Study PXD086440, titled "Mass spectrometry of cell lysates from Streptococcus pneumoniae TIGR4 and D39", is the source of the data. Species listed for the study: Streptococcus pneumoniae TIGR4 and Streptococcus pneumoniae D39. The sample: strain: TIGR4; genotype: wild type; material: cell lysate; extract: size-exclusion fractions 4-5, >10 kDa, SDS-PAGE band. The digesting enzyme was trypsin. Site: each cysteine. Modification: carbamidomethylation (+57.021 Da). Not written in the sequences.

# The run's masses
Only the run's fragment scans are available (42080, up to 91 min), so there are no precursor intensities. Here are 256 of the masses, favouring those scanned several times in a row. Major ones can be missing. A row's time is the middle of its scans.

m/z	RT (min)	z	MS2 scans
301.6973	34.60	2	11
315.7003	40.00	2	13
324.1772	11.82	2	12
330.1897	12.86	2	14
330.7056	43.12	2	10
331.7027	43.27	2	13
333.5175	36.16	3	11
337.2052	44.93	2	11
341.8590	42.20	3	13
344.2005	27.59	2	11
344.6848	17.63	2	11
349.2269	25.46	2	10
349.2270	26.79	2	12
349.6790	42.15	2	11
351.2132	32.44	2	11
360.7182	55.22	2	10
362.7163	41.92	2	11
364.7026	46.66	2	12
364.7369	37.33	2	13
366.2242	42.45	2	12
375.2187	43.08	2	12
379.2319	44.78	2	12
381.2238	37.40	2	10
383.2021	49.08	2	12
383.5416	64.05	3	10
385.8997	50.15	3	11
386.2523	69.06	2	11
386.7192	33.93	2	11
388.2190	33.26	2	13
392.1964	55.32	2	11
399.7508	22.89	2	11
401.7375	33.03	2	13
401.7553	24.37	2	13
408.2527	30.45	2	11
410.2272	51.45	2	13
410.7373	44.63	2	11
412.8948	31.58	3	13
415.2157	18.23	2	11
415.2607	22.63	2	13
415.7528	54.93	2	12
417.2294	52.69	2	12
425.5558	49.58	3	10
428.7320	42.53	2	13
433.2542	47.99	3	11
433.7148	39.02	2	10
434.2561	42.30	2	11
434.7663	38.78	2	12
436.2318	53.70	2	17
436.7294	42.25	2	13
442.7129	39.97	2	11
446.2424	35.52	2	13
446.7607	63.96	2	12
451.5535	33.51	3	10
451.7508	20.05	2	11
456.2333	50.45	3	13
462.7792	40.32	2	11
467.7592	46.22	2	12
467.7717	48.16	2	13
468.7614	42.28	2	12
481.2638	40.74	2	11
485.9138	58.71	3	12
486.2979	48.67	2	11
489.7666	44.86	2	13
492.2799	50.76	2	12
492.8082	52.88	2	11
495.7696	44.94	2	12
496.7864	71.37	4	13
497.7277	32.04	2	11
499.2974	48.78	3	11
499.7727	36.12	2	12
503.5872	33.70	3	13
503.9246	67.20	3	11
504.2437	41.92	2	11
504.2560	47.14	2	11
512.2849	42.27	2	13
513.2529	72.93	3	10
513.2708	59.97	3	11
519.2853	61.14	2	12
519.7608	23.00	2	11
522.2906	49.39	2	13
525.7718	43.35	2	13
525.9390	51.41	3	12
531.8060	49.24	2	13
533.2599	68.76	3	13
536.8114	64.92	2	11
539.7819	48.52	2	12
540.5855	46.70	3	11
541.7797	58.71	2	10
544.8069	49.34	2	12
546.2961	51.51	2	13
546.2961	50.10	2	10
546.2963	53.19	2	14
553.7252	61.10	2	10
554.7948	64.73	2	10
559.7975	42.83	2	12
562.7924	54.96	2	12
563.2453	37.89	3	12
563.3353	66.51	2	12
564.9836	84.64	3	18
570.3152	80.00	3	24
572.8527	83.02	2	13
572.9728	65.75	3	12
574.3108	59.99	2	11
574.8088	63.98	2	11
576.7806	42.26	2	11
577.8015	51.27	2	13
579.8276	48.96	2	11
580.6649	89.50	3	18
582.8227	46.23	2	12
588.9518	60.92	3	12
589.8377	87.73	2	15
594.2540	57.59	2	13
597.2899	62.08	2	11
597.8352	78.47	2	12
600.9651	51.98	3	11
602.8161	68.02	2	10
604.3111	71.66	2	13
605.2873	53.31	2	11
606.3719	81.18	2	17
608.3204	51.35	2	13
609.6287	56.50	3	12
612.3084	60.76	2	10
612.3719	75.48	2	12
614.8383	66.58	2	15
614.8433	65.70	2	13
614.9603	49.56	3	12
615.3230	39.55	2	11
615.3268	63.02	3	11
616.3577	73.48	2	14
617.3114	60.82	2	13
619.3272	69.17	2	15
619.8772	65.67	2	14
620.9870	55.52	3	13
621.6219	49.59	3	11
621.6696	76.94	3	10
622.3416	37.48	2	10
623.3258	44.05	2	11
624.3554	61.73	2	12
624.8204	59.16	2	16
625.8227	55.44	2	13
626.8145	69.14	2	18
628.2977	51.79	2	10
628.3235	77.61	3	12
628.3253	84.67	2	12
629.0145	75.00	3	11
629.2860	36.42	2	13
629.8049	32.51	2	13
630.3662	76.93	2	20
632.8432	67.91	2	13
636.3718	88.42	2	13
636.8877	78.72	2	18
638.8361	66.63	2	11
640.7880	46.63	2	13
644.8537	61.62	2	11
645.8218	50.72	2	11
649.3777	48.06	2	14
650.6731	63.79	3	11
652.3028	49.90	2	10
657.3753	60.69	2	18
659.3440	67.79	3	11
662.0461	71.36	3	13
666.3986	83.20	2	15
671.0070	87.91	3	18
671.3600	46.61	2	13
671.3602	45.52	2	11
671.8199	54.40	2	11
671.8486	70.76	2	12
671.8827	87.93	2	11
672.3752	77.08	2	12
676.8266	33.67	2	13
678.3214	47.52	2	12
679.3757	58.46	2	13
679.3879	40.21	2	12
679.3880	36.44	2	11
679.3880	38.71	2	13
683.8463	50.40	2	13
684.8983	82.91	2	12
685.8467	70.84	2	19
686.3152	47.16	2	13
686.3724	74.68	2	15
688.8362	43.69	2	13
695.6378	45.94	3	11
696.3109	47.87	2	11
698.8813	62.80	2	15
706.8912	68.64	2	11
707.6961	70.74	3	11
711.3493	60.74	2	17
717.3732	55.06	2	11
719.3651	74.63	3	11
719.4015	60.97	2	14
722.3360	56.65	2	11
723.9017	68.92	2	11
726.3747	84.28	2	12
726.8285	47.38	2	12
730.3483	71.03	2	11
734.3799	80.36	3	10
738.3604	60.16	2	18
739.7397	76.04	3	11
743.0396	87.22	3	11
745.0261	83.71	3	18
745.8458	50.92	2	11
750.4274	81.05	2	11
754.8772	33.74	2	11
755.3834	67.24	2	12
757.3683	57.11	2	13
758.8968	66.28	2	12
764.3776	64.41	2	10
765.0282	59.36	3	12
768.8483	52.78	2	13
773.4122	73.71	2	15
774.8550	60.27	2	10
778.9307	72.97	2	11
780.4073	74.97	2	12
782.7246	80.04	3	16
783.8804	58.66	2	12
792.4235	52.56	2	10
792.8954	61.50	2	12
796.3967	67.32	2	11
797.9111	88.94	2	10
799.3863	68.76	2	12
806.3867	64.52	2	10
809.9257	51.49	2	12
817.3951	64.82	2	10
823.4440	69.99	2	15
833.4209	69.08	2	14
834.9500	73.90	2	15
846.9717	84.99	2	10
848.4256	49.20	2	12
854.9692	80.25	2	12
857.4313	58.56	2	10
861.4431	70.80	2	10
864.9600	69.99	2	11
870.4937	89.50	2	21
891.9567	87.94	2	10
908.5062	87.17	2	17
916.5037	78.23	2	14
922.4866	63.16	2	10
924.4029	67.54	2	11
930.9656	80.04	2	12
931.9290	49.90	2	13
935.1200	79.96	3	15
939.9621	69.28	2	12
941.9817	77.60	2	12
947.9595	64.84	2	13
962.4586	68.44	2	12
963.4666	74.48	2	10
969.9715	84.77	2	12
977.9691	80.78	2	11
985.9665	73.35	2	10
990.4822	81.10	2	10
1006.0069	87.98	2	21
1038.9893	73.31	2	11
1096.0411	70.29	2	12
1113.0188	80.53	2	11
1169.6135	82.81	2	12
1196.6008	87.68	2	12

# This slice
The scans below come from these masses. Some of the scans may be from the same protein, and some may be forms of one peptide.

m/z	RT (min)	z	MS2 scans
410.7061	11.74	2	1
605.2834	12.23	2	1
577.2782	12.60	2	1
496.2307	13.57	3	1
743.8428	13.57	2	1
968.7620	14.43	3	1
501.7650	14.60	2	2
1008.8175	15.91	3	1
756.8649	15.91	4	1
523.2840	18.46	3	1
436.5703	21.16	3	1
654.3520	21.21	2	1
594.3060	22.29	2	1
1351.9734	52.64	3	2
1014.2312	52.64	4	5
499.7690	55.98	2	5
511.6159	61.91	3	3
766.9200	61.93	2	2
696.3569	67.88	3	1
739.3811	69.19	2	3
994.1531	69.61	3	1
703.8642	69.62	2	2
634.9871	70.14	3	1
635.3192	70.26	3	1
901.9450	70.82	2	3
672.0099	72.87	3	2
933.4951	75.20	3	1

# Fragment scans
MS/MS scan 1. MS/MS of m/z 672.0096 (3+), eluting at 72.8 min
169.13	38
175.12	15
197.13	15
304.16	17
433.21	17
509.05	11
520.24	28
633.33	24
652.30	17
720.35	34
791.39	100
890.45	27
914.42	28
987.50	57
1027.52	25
Ions assigned:
169.13  int PV-CO
175.12  y(1)+
197.13  int PV
304.16  y(2)+
520.24  y(4)+
633.33  y(5)+
652.30  b(6)+
720.35  y(6)+
791.39  y(7)+
890.45  y(8)+
914.42  b(8)+
987.50  y(9)+
1027.52  b(9)+
Candidate sequences:
* SSSFKDVYLPVASISEER (prob. 99%)
From: Immunoglobulin A1 protease (iga, Q97QP7)

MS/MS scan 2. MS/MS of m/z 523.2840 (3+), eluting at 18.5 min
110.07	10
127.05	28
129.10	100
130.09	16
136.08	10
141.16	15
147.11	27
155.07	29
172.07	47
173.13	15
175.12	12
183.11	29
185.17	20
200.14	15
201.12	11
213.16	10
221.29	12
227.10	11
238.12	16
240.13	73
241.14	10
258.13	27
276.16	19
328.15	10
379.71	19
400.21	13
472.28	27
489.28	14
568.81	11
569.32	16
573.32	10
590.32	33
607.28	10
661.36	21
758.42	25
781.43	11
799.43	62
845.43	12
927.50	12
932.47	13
Ions assigned:
130.09  y(1)-NH3+
147.11  y(1)+
172.07  b(2)+
276.16  y(2)+
400.21  y(7)++
472.28  y(4)+
568.81  y(10)-H2O++
569.32  y(10)-NH3++
573.32  y(5)+
799.43  y(7)+
927.50  y(8)+
Candidate sequences:
* GNIEQVKPETPVEK (prob. 99%)
From: Immunoglobulin A1 protease (iga, Q97QP7)

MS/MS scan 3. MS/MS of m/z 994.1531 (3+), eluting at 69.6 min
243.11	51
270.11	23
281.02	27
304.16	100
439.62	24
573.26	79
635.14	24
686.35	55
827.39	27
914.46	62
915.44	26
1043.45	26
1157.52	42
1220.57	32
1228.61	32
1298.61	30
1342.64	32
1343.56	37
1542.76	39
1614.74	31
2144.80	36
Ions assigned:
243.11  int NQ
270.11  int GPD
304.16  y(2)+
573.26  y(5)+
686.35  y(6)+
914.46  y(8)+
1157.52  y(10)+
1220.57  y(23)++
1342.64  y(12)+
1542.76  y(14)+
Candidate sequences:
* AINQNPSGTYHLAASLNANEVELGPDER (prob. 90%)
From: Immunoglobulin A1 protease (iga, Q97QP7)

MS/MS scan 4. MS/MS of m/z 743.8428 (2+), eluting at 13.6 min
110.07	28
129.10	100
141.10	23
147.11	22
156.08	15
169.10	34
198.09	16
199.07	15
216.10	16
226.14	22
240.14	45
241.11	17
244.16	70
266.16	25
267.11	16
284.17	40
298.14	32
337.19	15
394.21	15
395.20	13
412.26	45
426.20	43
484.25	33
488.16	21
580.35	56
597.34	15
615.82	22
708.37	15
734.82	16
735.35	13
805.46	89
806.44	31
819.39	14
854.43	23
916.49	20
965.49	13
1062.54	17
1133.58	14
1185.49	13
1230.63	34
Ions assigned:
110.07  H immonium
129.10  y(1)-H2O+
147.11  y(1)+
198.09  b(2)-H2O+
199.07  b(2)-NH3+
216.10  b(2)+
266.16  y(2)-H2O+
284.17  y(2)+
395.20  y(3)-H2O+
484.25  y(4)+
488.16  b(5)-NH3+
597.34  y(5)+
708.37  y(6)-NH3+
854.43  y(7)+
1185.49  b(11)-H2O+
Candidate sequences:
* QSSDSQEQLAEHK (prob. 99%)
From: Immunoglobulin A1 protease (iga, Q97QP7)

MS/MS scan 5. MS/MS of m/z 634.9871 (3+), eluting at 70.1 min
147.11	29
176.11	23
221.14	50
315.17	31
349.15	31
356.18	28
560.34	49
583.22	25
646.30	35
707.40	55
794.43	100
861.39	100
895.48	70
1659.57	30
Ions assigned:
147.11  y(1)+
349.15  int FSN
560.34  y(5)+
646.30  b(6)+
707.40  y(6)+
794.43  y(7)+
861.39  b(8)+
895.48  y(8)+
Candidate sequences:
* KGTEETTNFTSFSNLVK (prob. 90%)
From: Immunoglobulin A1 protease (iga, Q97QP7)

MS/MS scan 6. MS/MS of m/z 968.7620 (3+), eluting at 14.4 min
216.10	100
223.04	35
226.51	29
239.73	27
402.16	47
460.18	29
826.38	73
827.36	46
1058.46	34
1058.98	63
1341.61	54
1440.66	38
Ions assigned:
216.10  b(2)+
402.16  b(4)+
826.38  y(7)+
1058.46  y(20)++
1341.61  y(12)+
1440.66  y(13)+
Candidate sequences:
* NTGEVSSNPSDSTTSVGESNKPEHNDSK (prob. 60%)
From: Immunoglobulin A1 protease (iga, Q97QP7), if the peptide is right

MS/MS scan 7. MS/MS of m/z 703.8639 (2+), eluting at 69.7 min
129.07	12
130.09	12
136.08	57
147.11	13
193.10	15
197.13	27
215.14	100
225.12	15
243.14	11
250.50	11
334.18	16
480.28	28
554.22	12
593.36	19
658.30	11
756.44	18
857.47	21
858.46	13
Ions assigned:
130.09  y(1)-NH3+
136.08  Y immonium
147.11  y(1)+
215.14  a(2)+
225.12  b(2)-H2O+
243.14  b(2)+
334.18  int YIG
480.28  y(4)+
593.36  y(5)+
756.44  y(6)+
857.47  y(7)+
Candidate sequences:
* EISGYTYIGYIK (prob. 99%)
From: Immunoglobulin A1 protease (iga, Q97QP7)

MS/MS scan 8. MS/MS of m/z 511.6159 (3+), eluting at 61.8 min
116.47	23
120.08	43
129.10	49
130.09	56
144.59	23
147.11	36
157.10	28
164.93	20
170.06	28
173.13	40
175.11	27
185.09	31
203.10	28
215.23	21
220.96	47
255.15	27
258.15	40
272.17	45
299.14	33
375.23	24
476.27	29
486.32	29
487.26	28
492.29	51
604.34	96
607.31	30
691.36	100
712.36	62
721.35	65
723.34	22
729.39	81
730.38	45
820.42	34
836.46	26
Ions assigned:
120.08  F immonium
129.10  y(1)-H2O+
130.09  y(1)-NH3+
147.11  y(1)+
258.15  y(2)-H2O+
375.23  y(3)+
476.27  y(4)+
487.26  int PLFE
604.34  y(6)+
691.36  y(7)+
712.36  b(6)-NH3+
729.39  b(6)+
Candidate sequences:
* KPLFENLSGATVEK (prob. 90%)
From: Immunoglobulin A1 protease (iga, Q97QP7)

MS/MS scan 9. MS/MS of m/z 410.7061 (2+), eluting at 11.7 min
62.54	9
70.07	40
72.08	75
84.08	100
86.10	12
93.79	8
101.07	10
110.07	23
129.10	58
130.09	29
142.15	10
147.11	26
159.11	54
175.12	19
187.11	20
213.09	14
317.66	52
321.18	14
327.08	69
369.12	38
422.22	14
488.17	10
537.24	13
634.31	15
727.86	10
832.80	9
Ions assigned:
70.07  P immonium
72.08  V immonium
129.10  y(1)-H2O+
147.11  y(1)+
159.11  a(2)+
187.11  b(2)+
213.09  int PD
317.66  y(6)++
321.18  y(3)+
422.22  y(4)+
537.24  y(5)+
634.31  y(6)+
Candidate sequences:
* VSPDTSSK (prob. 99%)
From: Immunoglobulin A1 protease (iga, Q97QP7)

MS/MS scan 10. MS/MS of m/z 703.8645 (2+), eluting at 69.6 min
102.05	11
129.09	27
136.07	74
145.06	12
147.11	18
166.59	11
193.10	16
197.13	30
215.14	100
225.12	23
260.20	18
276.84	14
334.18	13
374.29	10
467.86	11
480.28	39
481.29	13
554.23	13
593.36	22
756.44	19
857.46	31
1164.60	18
The same precursor as scan 7 and at about the same time. Shared peaks include that scan's y(1)+, y(4)+, y(5)+ and y(6)+.
Ions assigned:
102.05  a(1)+
145.06  int SG
147.11  y(1)+
215.14  a(2)+
225.12  b(2)-H2O+
260.20  y(2)+
334.18  int YIG
480.28  y(4)+
593.36  y(5)+
756.44  y(6)+
1164.60  y(10)+
Candidate sequences:
* EISGYTYIGYIK (prob. 99%)
From: Immunoglobulin A1 protease (iga, Q97QP7)

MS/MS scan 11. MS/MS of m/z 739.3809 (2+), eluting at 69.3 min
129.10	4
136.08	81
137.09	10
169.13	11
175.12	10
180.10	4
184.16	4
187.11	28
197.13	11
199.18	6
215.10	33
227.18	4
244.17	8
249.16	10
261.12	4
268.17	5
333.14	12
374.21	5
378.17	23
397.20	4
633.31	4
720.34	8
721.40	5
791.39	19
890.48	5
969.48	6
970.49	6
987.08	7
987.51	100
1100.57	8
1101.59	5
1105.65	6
Compared with scan 1, the neutral mass is about 536.26 Da lighter. Recurring here: that scan's y(1)+, y(7)+ and y(9)+. Shifted by that mass: scan 1's b(8)+ to 378.17 (b(3)+ here).
Ions assigned:
136.08  Y immonium
169.13  int PV-CO
175.12  y(1)+
187.11  a(2)+
197.13  int PV
215.10  b(2)+
268.17  int PVA
378.17  b(3)+
633.31  y(5)+
791.39  y(7)+
970.49  y(9)-NH3+
987.51  y(9)+
Candidate sequences:
* DVYLPVASISEER (prob. 99%)
From: Immunoglobulin A1 protease (iga, Q97QP7)

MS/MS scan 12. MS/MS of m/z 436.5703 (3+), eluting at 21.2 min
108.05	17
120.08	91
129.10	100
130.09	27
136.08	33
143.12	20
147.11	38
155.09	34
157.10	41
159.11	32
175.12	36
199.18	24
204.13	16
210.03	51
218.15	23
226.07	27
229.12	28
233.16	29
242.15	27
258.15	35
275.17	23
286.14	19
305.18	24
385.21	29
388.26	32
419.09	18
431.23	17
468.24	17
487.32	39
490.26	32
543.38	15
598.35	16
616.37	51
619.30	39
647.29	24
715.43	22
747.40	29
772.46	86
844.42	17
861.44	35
Ions assigned:
120.08  F immonium
175.12  y(1)+
233.16  a(2)+
431.23  y(7)++
490.26  y(4)+
619.30  y(5)+
747.40  y(6)+
844.42  y(7)-NH3+
861.44  y(7)+
Candidate sequences:
* IFSVNKEEVSR (prob. 99%)
From: Immunoglobulin A1 protease (iga, Q97QP7)
Looks chimeric with: VGVEVLQK (2+, m/z 436.27): y(1)+ 147.11, b(2)+ 157.10, y(2)+ 275.17, b(4)+ 385.21, y(4)+ 487.32, y(5)+ 616.37, y(7)+ 772.46

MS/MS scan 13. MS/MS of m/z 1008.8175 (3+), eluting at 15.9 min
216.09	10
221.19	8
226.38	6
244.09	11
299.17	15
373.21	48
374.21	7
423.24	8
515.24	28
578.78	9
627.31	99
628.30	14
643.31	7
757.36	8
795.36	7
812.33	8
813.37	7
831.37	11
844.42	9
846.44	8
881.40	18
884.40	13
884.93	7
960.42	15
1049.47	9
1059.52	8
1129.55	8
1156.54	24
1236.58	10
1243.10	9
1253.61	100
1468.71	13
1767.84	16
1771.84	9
Ions assigned:
244.09  int NE
299.17  b(3)+
373.21  y(3)+
515.24  int PSDSK
578.78  y(10)++
627.31  y(11)++
643.31  b(6)+
812.33  b(8)-NH3+
813.37  y(7)-H2O+
960.42  y(8)+
1156.54  y(10)+
1236.58  y(11)-NH3+
1253.61  y(11)+
1468.71  y(13)+
1767.84  y(16)+
1771.84  b(17)+
Candidate sequences:
* IANENTGEVSNKPSDSKPPVEESNQPEK (prob. 90%)
From: Immunoglobulin A1 protease (iga, Q97QP7)

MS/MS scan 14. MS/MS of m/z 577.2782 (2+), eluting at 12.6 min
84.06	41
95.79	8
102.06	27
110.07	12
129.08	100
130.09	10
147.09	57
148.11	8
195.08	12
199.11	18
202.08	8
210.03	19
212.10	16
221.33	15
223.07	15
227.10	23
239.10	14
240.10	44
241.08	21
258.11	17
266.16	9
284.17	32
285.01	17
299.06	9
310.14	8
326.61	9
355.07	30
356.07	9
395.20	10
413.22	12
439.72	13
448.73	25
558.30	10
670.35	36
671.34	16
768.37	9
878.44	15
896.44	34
Ions assigned:
102.06  a(1)+
110.07  H immonium
130.09  y(1)-NH3+
240.10  b(2)-H2O+
241.08  b(2)-NH3+
258.11  b(2)+
266.16  y(2)-H2O+
284.17  y(2)+
395.20  y(3)-H2O+
413.22  y(3)+
439.72  y(8)-H2O++
448.73  y(8)++
670.35  y(6)+
878.44  y(8)-H2O+
896.44  y(8)+
Candidate sequences:
* EQPETGVEHK (prob. 90%)
From: Immunoglobulin A1 protease (iga, Q97QP7)

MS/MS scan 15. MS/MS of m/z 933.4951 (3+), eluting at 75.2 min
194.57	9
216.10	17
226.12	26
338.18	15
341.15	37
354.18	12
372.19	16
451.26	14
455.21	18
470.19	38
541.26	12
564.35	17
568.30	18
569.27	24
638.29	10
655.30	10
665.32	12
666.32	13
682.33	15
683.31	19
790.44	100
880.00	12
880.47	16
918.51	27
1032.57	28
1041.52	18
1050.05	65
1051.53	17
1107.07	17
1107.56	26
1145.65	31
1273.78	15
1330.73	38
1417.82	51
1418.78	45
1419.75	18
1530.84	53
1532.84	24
Ions assigned:
338.18  y(2)+
354.18  b(4)-H2O+
372.19  b(4)+
451.26  y(3)+
564.35  y(4)+
568.30  b(6)-H2O+
682.33  b(7)-H2O+
790.44  y(6)+
880.00  y(15)++
1032.57  y(8)+
1041.52  y(18)-NH3++
1050.05  y(18)++
1107.07  y(19)++
1145.65  y(9)+
1330.73  y(11)+
1530.84  y(13)+
Candidate sequences:
* TGVNTLNPQDEVLSGQLNKPELLYR (prob. 99%)
From: Immunoglobulin A1 protease (iga, Q97QP7)

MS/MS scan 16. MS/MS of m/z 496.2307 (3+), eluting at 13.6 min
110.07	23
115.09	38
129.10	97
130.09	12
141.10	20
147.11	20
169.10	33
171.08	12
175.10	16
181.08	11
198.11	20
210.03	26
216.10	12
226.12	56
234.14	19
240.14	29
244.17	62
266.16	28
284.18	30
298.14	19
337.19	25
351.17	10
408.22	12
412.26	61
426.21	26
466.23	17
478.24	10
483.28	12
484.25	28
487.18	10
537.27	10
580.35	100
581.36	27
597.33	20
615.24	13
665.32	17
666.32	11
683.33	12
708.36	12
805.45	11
Same neutral mass as scan 4, at another charge and at about the same time. The peaks in common include scan 4's b(2)+, y(1)+, y(4)+ and y(5)+.
Ions assigned:
110.07  H immonium
130.09  y(1)-NH3+
147.11  y(1)+
198.11  y(3)-H2O++
216.10  b(2)+
266.16  y(2)-H2O+
484.25  y(4)+
487.18  b(5)-H2O+
597.33  y(5)+
615.24  b(6)-H2O+
Candidate sequences:
* QSSDSQEQLAEHK (prob. 90%)
From: Immunoglobulin A1 protease (iga, Q97QP7)

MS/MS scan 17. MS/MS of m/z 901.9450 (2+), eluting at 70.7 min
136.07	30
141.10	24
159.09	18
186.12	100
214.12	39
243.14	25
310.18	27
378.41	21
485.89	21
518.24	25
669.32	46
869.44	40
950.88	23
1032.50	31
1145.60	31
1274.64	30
Ions assigned:
136.07  Y immonium
186.12  a(2)+
214.12  b(2)+
243.14  int LE
310.18  y(2)+
669.32  y(6)+
869.44  y(8)+
1032.50  y(9)+
1145.60  y(10)+
1274.64  y(11)+
Candidate sequences:
* NVSDLELYSLSNGTYK (prob. 90%)
From: Immunoglobulin A1 protease (iga, Q97QP7)

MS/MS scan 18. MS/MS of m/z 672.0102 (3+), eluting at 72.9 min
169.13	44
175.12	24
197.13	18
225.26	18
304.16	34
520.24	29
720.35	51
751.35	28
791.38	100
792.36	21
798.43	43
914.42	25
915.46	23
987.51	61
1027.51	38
The same precursor as scan 1 and at about the same time. Shared peaks include that scan's b(8)+, b(9)+, y(1)+, y(2)+, y(4)+, y(6)+, y(7)+ and y(9)+.
Ions assigned:
169.13  int PV-CO
175.12  y(1)+
197.13  int PV
304.16  y(2)+
520.24  y(4)+
720.35  y(6)+
751.35  b(7)+
791.38  y(7)+
914.42  b(8)+
987.51  y(9)+
1027.51  b(9)+
Candidate sequences:
* SSSFKDVYLPVASISEER (prob. 90%)
From: Immunoglobulin A1 protease (iga, Q97QP7)

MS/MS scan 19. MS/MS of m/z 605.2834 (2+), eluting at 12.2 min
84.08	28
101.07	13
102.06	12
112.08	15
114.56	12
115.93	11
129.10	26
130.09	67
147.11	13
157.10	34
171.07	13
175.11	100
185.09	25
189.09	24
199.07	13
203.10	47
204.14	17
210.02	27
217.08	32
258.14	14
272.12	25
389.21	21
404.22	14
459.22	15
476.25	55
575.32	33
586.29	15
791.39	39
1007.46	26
Ions assigned:
84.08  K-NH3 immonium
101.07  Q immonium
102.06  E immonium
129.10  y(1)-H2O+
130.09  y(1)-NH3+
147.11  y(1)+
171.07  int TS-H2O
175.11  a(2)+
185.09  b(2)-H2O+
189.09  int TS
199.07  int SE-H2O
203.10  b(2)+
217.08  int SE
258.14  y(2)-NH3+
272.12  b(3)-H2O+
389.21  y(3)+
459.22  y(4)-NH3+
476.25  y(4)+
575.32  y(5)+
791.39  y(7)+
1007.46  y(9)+
Candidate sequences:
* TTSESEVSNQK (prob. 99%)
From: Immunoglobulin A1 protease (iga, Q97QP7)

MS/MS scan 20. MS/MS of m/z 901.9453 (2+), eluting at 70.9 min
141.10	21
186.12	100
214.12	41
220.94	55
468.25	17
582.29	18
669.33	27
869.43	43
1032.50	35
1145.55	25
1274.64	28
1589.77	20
The same precursor as scan 17 and at about the same time. Shared peaks include scan 17's b(2)+, y(6)+, y(8)+, y(9)+ and y(11)+.
Ions assigned:
214.12  b(2)+
468.25  y(4)+
582.29  y(5)+
669.33  y(6)+
869.43  y(8)+
1032.50  y(9)+
1274.64  y(11)+
1589.77  y(14)+
Candidate sequences:
* NVSDLELYSLSNGTYK (prob. 90%)
From: Immunoglobulin A1 protease (iga, Q97QP7)

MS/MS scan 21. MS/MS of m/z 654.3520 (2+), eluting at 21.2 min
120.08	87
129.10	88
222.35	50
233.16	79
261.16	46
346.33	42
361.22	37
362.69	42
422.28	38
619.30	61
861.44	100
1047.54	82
Ions assigned:
120.08  F immonium
233.16  a(2)+
261.16  b(2)+
361.22  y(3)+
619.30  y(5)+
861.44  y(7)+
1047.54  y(9)+
Candidate sequences:
* IFSVNKEEVSR (prob. 90%)
From: Immunoglobulin A1 protease (iga, Q97QP7)

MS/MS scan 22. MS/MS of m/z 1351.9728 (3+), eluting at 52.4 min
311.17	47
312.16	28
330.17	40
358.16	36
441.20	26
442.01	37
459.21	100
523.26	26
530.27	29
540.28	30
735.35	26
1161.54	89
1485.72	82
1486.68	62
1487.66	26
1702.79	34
Ions assigned:
311.17  int PVN
330.17  b(3)+
358.16  int VEE
441.20  b(4)-H2O+
459.21  b(4)+
735.35  y(7)+
1161.54  y(11)+
1485.72  y(14)+
1486.68  b(28)-H2O++
Candidate sequences:
* TVEEVPVNPNEGTVEGTSNQETEKPVQPAEETQTNSGK (prob. 60%)
From: Immunoglobulin A1 protease (iga, Q97QP7), if the peptide is right

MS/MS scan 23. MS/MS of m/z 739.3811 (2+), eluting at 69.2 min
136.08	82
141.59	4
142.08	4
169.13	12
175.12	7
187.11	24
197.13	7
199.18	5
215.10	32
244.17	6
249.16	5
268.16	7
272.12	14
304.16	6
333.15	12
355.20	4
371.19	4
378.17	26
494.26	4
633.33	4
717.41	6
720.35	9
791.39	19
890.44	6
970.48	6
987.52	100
Same precursor as scan 11 and at about the same time. Recurring here: scan 11's b(2)+, b(3)+, y(1)+, y(7)+ and y(9)+.
Ions assigned:
136.08  Y immonium
169.13  int PV-CO
175.12  y(1)+
187.11  a(2)+
197.13  int PV
215.10  b(2)+
268.16  int PVA
304.16  y(2)+
355.20  int PVAS
378.17  b(3)+
494.26  y(9)++
720.35  y(6)+
791.39  y(7)+
970.48  y(9)-NH3+
987.52  y(9)+
Candidate sequences:
* DVYLPVASISEER (prob. 99%)
From: Immunoglobulin A1 protease (iga, Q97QP7)

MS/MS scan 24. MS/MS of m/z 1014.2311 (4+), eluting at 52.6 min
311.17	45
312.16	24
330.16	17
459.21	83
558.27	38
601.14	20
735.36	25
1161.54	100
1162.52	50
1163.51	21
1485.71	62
Ions assigned:
311.17  int PVN
312.16  b(3)-H2O+
330.16  b(3)+
459.21  b(4)+
558.27  b(5)+
735.36  y(7)+
1161.54  y(11)+
1485.71  y(14)+
Candidate sequences:
* TVEEVPVNPNEGTVEGTSNQETEKPVQPAEETQTNSGK (prob. 60%)
From: Immunoglobulin A1 protease (iga, Q97QP7), if the peptide is right

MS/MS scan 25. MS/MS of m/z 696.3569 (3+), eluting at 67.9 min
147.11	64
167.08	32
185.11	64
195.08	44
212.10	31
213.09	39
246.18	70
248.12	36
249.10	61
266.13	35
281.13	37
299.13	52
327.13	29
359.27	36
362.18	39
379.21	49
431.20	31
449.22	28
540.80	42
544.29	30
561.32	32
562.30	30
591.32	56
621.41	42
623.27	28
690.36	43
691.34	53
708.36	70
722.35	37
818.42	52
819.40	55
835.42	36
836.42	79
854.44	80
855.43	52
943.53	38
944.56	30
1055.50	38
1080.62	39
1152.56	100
Ions assigned:
147.11  y(1)+
212.10  int NP
246.18  y(2)+
248.12  b(2)-H2O+
249.10  b(2)-NH3+
266.13  b(2)+
281.13  int PSN-H2O
299.13  int PSN
362.18  b(3)-NH3+
379.21  b(3)+
449.22  b(4)-NH3+
561.32  b(5)-H2O+
562.30  b(5)-NH3+
690.36  y(12)++
691.34  b(6)-NH3+
708.36  b(6)+
818.42  b(7)-H2O+
819.40  b(7)-NH3+
836.42  b(7)+
854.44  y(7)+
1055.50  y(9)+
1152.56  y(10)+
Candidate sequences:
* QHISLEQVPSNPNSYFVK (prob. 99%)
From: Immunoglobulin A1 protease (iga, Q97QP7)

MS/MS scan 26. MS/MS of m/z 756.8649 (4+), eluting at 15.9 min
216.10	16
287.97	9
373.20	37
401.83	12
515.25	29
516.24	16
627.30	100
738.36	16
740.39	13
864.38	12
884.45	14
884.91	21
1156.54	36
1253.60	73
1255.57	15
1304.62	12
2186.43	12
The same neutral mass as scan 13, at another charge and at about the same time. Shared peaks include that scan's y(3)+, y(10)+, y(11)+ and y(11)++.
Ions assigned:
216.10  int NT
373.20  y(3)+
515.25  int PSDSK
627.30  y(11)++
1156.54  y(10)+
1253.60  y(11)+
Candidate sequences:
* IANENTGEVSNKPSDSKPPVEESNQPEK (prob. 60%)
From: Immunoglobulin A1 protease (iga, Q97QP7), if the peptide is right

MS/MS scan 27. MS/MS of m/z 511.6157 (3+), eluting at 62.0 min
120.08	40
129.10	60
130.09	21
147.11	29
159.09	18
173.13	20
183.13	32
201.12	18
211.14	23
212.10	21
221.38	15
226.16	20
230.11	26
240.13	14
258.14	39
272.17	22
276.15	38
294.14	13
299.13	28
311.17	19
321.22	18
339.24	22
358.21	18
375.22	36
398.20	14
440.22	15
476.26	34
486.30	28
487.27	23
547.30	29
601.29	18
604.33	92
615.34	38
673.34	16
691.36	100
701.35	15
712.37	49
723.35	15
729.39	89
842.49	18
The same precursor as scan 8 and at about the same time. Recurring here: scan 8's b(6)+, y(1)+, y(3)+, y(4)+, y(6)+ and y(7)+.
Ions assigned:
120.08  F immonium
129.10  y(1)-H2O+
130.09  y(1)-NH3+
147.11  y(1)+
173.13  int LS-CO
201.12  int LS
211.14  int PL
212.10  int GAT-H2O
226.16  b(2)+
230.11  int GAT
258.14  y(2)-H2O+
276.15  y(2)+
321.22  b(3)-H2O+
339.24  b(3)+
358.21  int PLF
375.22  y(3)+
476.26  y(4)+
486.30  b(4)+
547.30  y(5)+
604.33  y(6)+
615.34  b(5)+
673.34  y(7)-H2O+
691.36  y(7)+
712.37  b(6)-NH3+
729.39  b(6)+
842.49  b(7)+
Candidate sequences:
* KPLFENLSGATVEK (prob. 99%)
From: Immunoglobulin A1 protease (iga, Q97QP7)

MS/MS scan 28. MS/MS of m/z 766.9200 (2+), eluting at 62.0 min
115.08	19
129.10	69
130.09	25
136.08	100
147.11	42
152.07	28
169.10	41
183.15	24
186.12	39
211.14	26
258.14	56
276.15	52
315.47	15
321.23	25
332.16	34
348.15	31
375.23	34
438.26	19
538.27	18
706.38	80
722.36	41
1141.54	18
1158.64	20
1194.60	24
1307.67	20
Same neutral mass as scan 27, in a different charge state and at about the same time. The peaks in common include that scan's y(1)+, y(2)+ and y(3)+.
Ions assigned:
129.10  y(1)-H2O+
130.09  y(1)-NH3+
147.11  y(1)+
258.14  y(2)-H2O+
276.15  y(2)+
321.23  b(3)-H2O+
375.23  y(3)+
1158.64  b(11)+
1194.60  y(11)+
1307.67  y(12)+
Candidate sequences:
* KPLFENLSGATVEK (prob. 90%)
From: Immunoglobulin A1 protease (iga, Q97QP7)

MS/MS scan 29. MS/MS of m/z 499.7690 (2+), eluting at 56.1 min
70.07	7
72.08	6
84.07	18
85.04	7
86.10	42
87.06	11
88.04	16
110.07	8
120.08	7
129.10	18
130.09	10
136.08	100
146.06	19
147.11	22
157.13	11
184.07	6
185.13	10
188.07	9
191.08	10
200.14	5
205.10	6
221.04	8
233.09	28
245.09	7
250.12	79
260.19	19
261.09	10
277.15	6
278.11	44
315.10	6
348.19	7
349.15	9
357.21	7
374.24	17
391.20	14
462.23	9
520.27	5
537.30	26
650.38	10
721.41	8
Ions assigned:
86.10  L/I immonium
87.06  a(1)+
129.10  y(1)-H2O+
130.09  y(1)-NH3+
136.08  Y immonium
147.11  y(1)+
157.13  int AI-CO
185.13  int AI
250.12  a(2)+
260.19  y(2)+
261.09  b(2)-NH3+
277.15  int IY
278.11  b(2)+
348.19  int YAI
349.15  b(3)+
357.21  y(3)-NH3+
374.24  y(3)+
391.20  int IYN
462.23  b(4)+
520.27  y(4)-NH3+
537.30  y(4)+
650.38  y(5)+
Candidate sequences:
* NYAIYNLK (prob. 99%)
From: Immunoglobulin A1 protease (iga, Q97QP7)

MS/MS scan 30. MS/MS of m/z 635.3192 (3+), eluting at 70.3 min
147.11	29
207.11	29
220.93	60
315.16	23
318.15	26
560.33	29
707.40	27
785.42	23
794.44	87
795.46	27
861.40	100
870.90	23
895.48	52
Ions assigned:
147.11  y(1)+
560.33  y(5)+
707.40  y(6)+
794.44  y(7)+
861.40  b(8)+
895.48  y(8)+
Candidate sequences:
* KGTEETTNFTSFSNLVK via the M+1 peak (prob. 90%)
From: Immunoglobulin A1 protease (iga, Q97QP7)

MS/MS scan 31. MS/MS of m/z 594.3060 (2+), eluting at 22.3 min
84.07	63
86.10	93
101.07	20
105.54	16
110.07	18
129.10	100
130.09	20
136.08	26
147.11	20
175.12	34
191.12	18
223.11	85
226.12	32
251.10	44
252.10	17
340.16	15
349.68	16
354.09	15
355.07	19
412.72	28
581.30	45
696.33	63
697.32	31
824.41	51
Ions assigned:
86.10  L/I immonium
136.08  Y immonium
175.12  y(1)+
223.11  a(2)+
251.10  b(2)+
412.72  y(7)++
581.30  y(5)+
696.33  y(6)+
824.41  y(7)+
Candidate sequences:
* SYIKDTFTGR (prob. 99%)
From: Immunoglobulin A1 protease (iga, Q97QP7)

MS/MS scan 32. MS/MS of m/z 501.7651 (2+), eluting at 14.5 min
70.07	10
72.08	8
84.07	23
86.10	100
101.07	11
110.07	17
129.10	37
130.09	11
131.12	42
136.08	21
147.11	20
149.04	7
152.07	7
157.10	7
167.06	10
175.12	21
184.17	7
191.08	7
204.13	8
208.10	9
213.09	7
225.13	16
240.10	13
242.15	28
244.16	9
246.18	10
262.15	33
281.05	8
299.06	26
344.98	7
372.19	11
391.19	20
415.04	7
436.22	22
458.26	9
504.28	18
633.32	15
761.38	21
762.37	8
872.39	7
Ions assigned:
86.10  L/I immonium
101.07  Q immonium
175.12  y(1)+
225.13  b(2)-NH3+
242.15  b(2)+
262.15  y(2)+
372.19  y(6)-H2O++
391.19  y(3)+
436.22  y(7)-H2O++
504.28  y(4)+
633.32  y(5)+
761.38  y(6)+
Candidate sequences:
* LQQEIESR (prob. 99%)
From: Immunoglobulin A1 protease (iga, Q97QP7)

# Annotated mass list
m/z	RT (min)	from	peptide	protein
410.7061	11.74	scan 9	VSPDTSSK	iga
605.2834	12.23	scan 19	TTSESEVSNQK	iga
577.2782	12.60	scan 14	EQPETGVEHK	iga
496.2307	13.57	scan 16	QSSDSQEQLAEHK	iga
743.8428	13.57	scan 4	QSSDSQEQLAEHK	iga
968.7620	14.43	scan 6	NTGEVSSNPSDSTTSVGESNKPEHNDSK (uncertain)	iga, if the peptide is right
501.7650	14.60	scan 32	LQQEIESR	iga
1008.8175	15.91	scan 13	IANENTGEVSNKPSDSKPPVEESNQPEK	iga
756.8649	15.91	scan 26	IANENTGEVSNKPSDSKPPVEESNQPEK (uncertain)	iga, if the peptide is right
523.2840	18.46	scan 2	GNIEQVKPETPVEK	iga
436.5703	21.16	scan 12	IFSVNKEEVSR	iga
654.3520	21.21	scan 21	IFSVNKEEVSR	iga
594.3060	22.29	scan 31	SYIKDTFTGR	iga
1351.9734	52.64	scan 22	TVEEVPVNPNEGTVEGTSNQETEKPVQPAEETQTNSGK (uncertain)	iga, if the peptide is right
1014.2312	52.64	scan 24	TVEEVPVNPNEGTVEGTSNQETEKPVQPAEETQTNSGK (uncertain)	iga, if the peptide is right
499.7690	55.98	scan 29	NYAIYNLK	iga
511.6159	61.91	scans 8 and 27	KPLFENLSGATVEK	iga
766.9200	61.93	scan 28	KPLFENLSGATVEK	iga
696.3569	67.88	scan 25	QHISLEQVPSNPNSYFVK	iga
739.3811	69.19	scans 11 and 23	DVYLPVASISEER	iga
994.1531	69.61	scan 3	AINQNPSGTYHLAASLNANEVELGPDER	iga
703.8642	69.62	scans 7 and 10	EISGYTYIGYIK	iga
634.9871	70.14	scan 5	KGTEETTNFTSFSNLVK	iga
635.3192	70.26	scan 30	KGTEETTNFTSFSNLVK via the M+1 peak	iga
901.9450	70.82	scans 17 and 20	NVSDLELYSLSNGTYK	iga
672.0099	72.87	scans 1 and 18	SSSFKDVYLPVASISEER	iga
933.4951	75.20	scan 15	TGVNTLNPQDEVLSGQLNKPELLYR	iga

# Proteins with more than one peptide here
- Scans 1, 2, 3, 4, 5, 7, 8, 9, 10, 11, 12, 13, 14, 15, 16, 17, 18, 19, 20, 21, 23, 25, 27, 28, 29, 30, 31 and 32: 19 peptides of Immunoglobulin A1 protease (iga, Q97QP7). These scans cover residues 179-190, 194-204, 268-280, 296-320, 362-372, 399-408, 480-493, 547-554, 627-654, 725-758, 761-778, 794-801, 813-867 and 876-897 of its 2004 residues. Scans 6, 22, 24 and 26 may belong here too.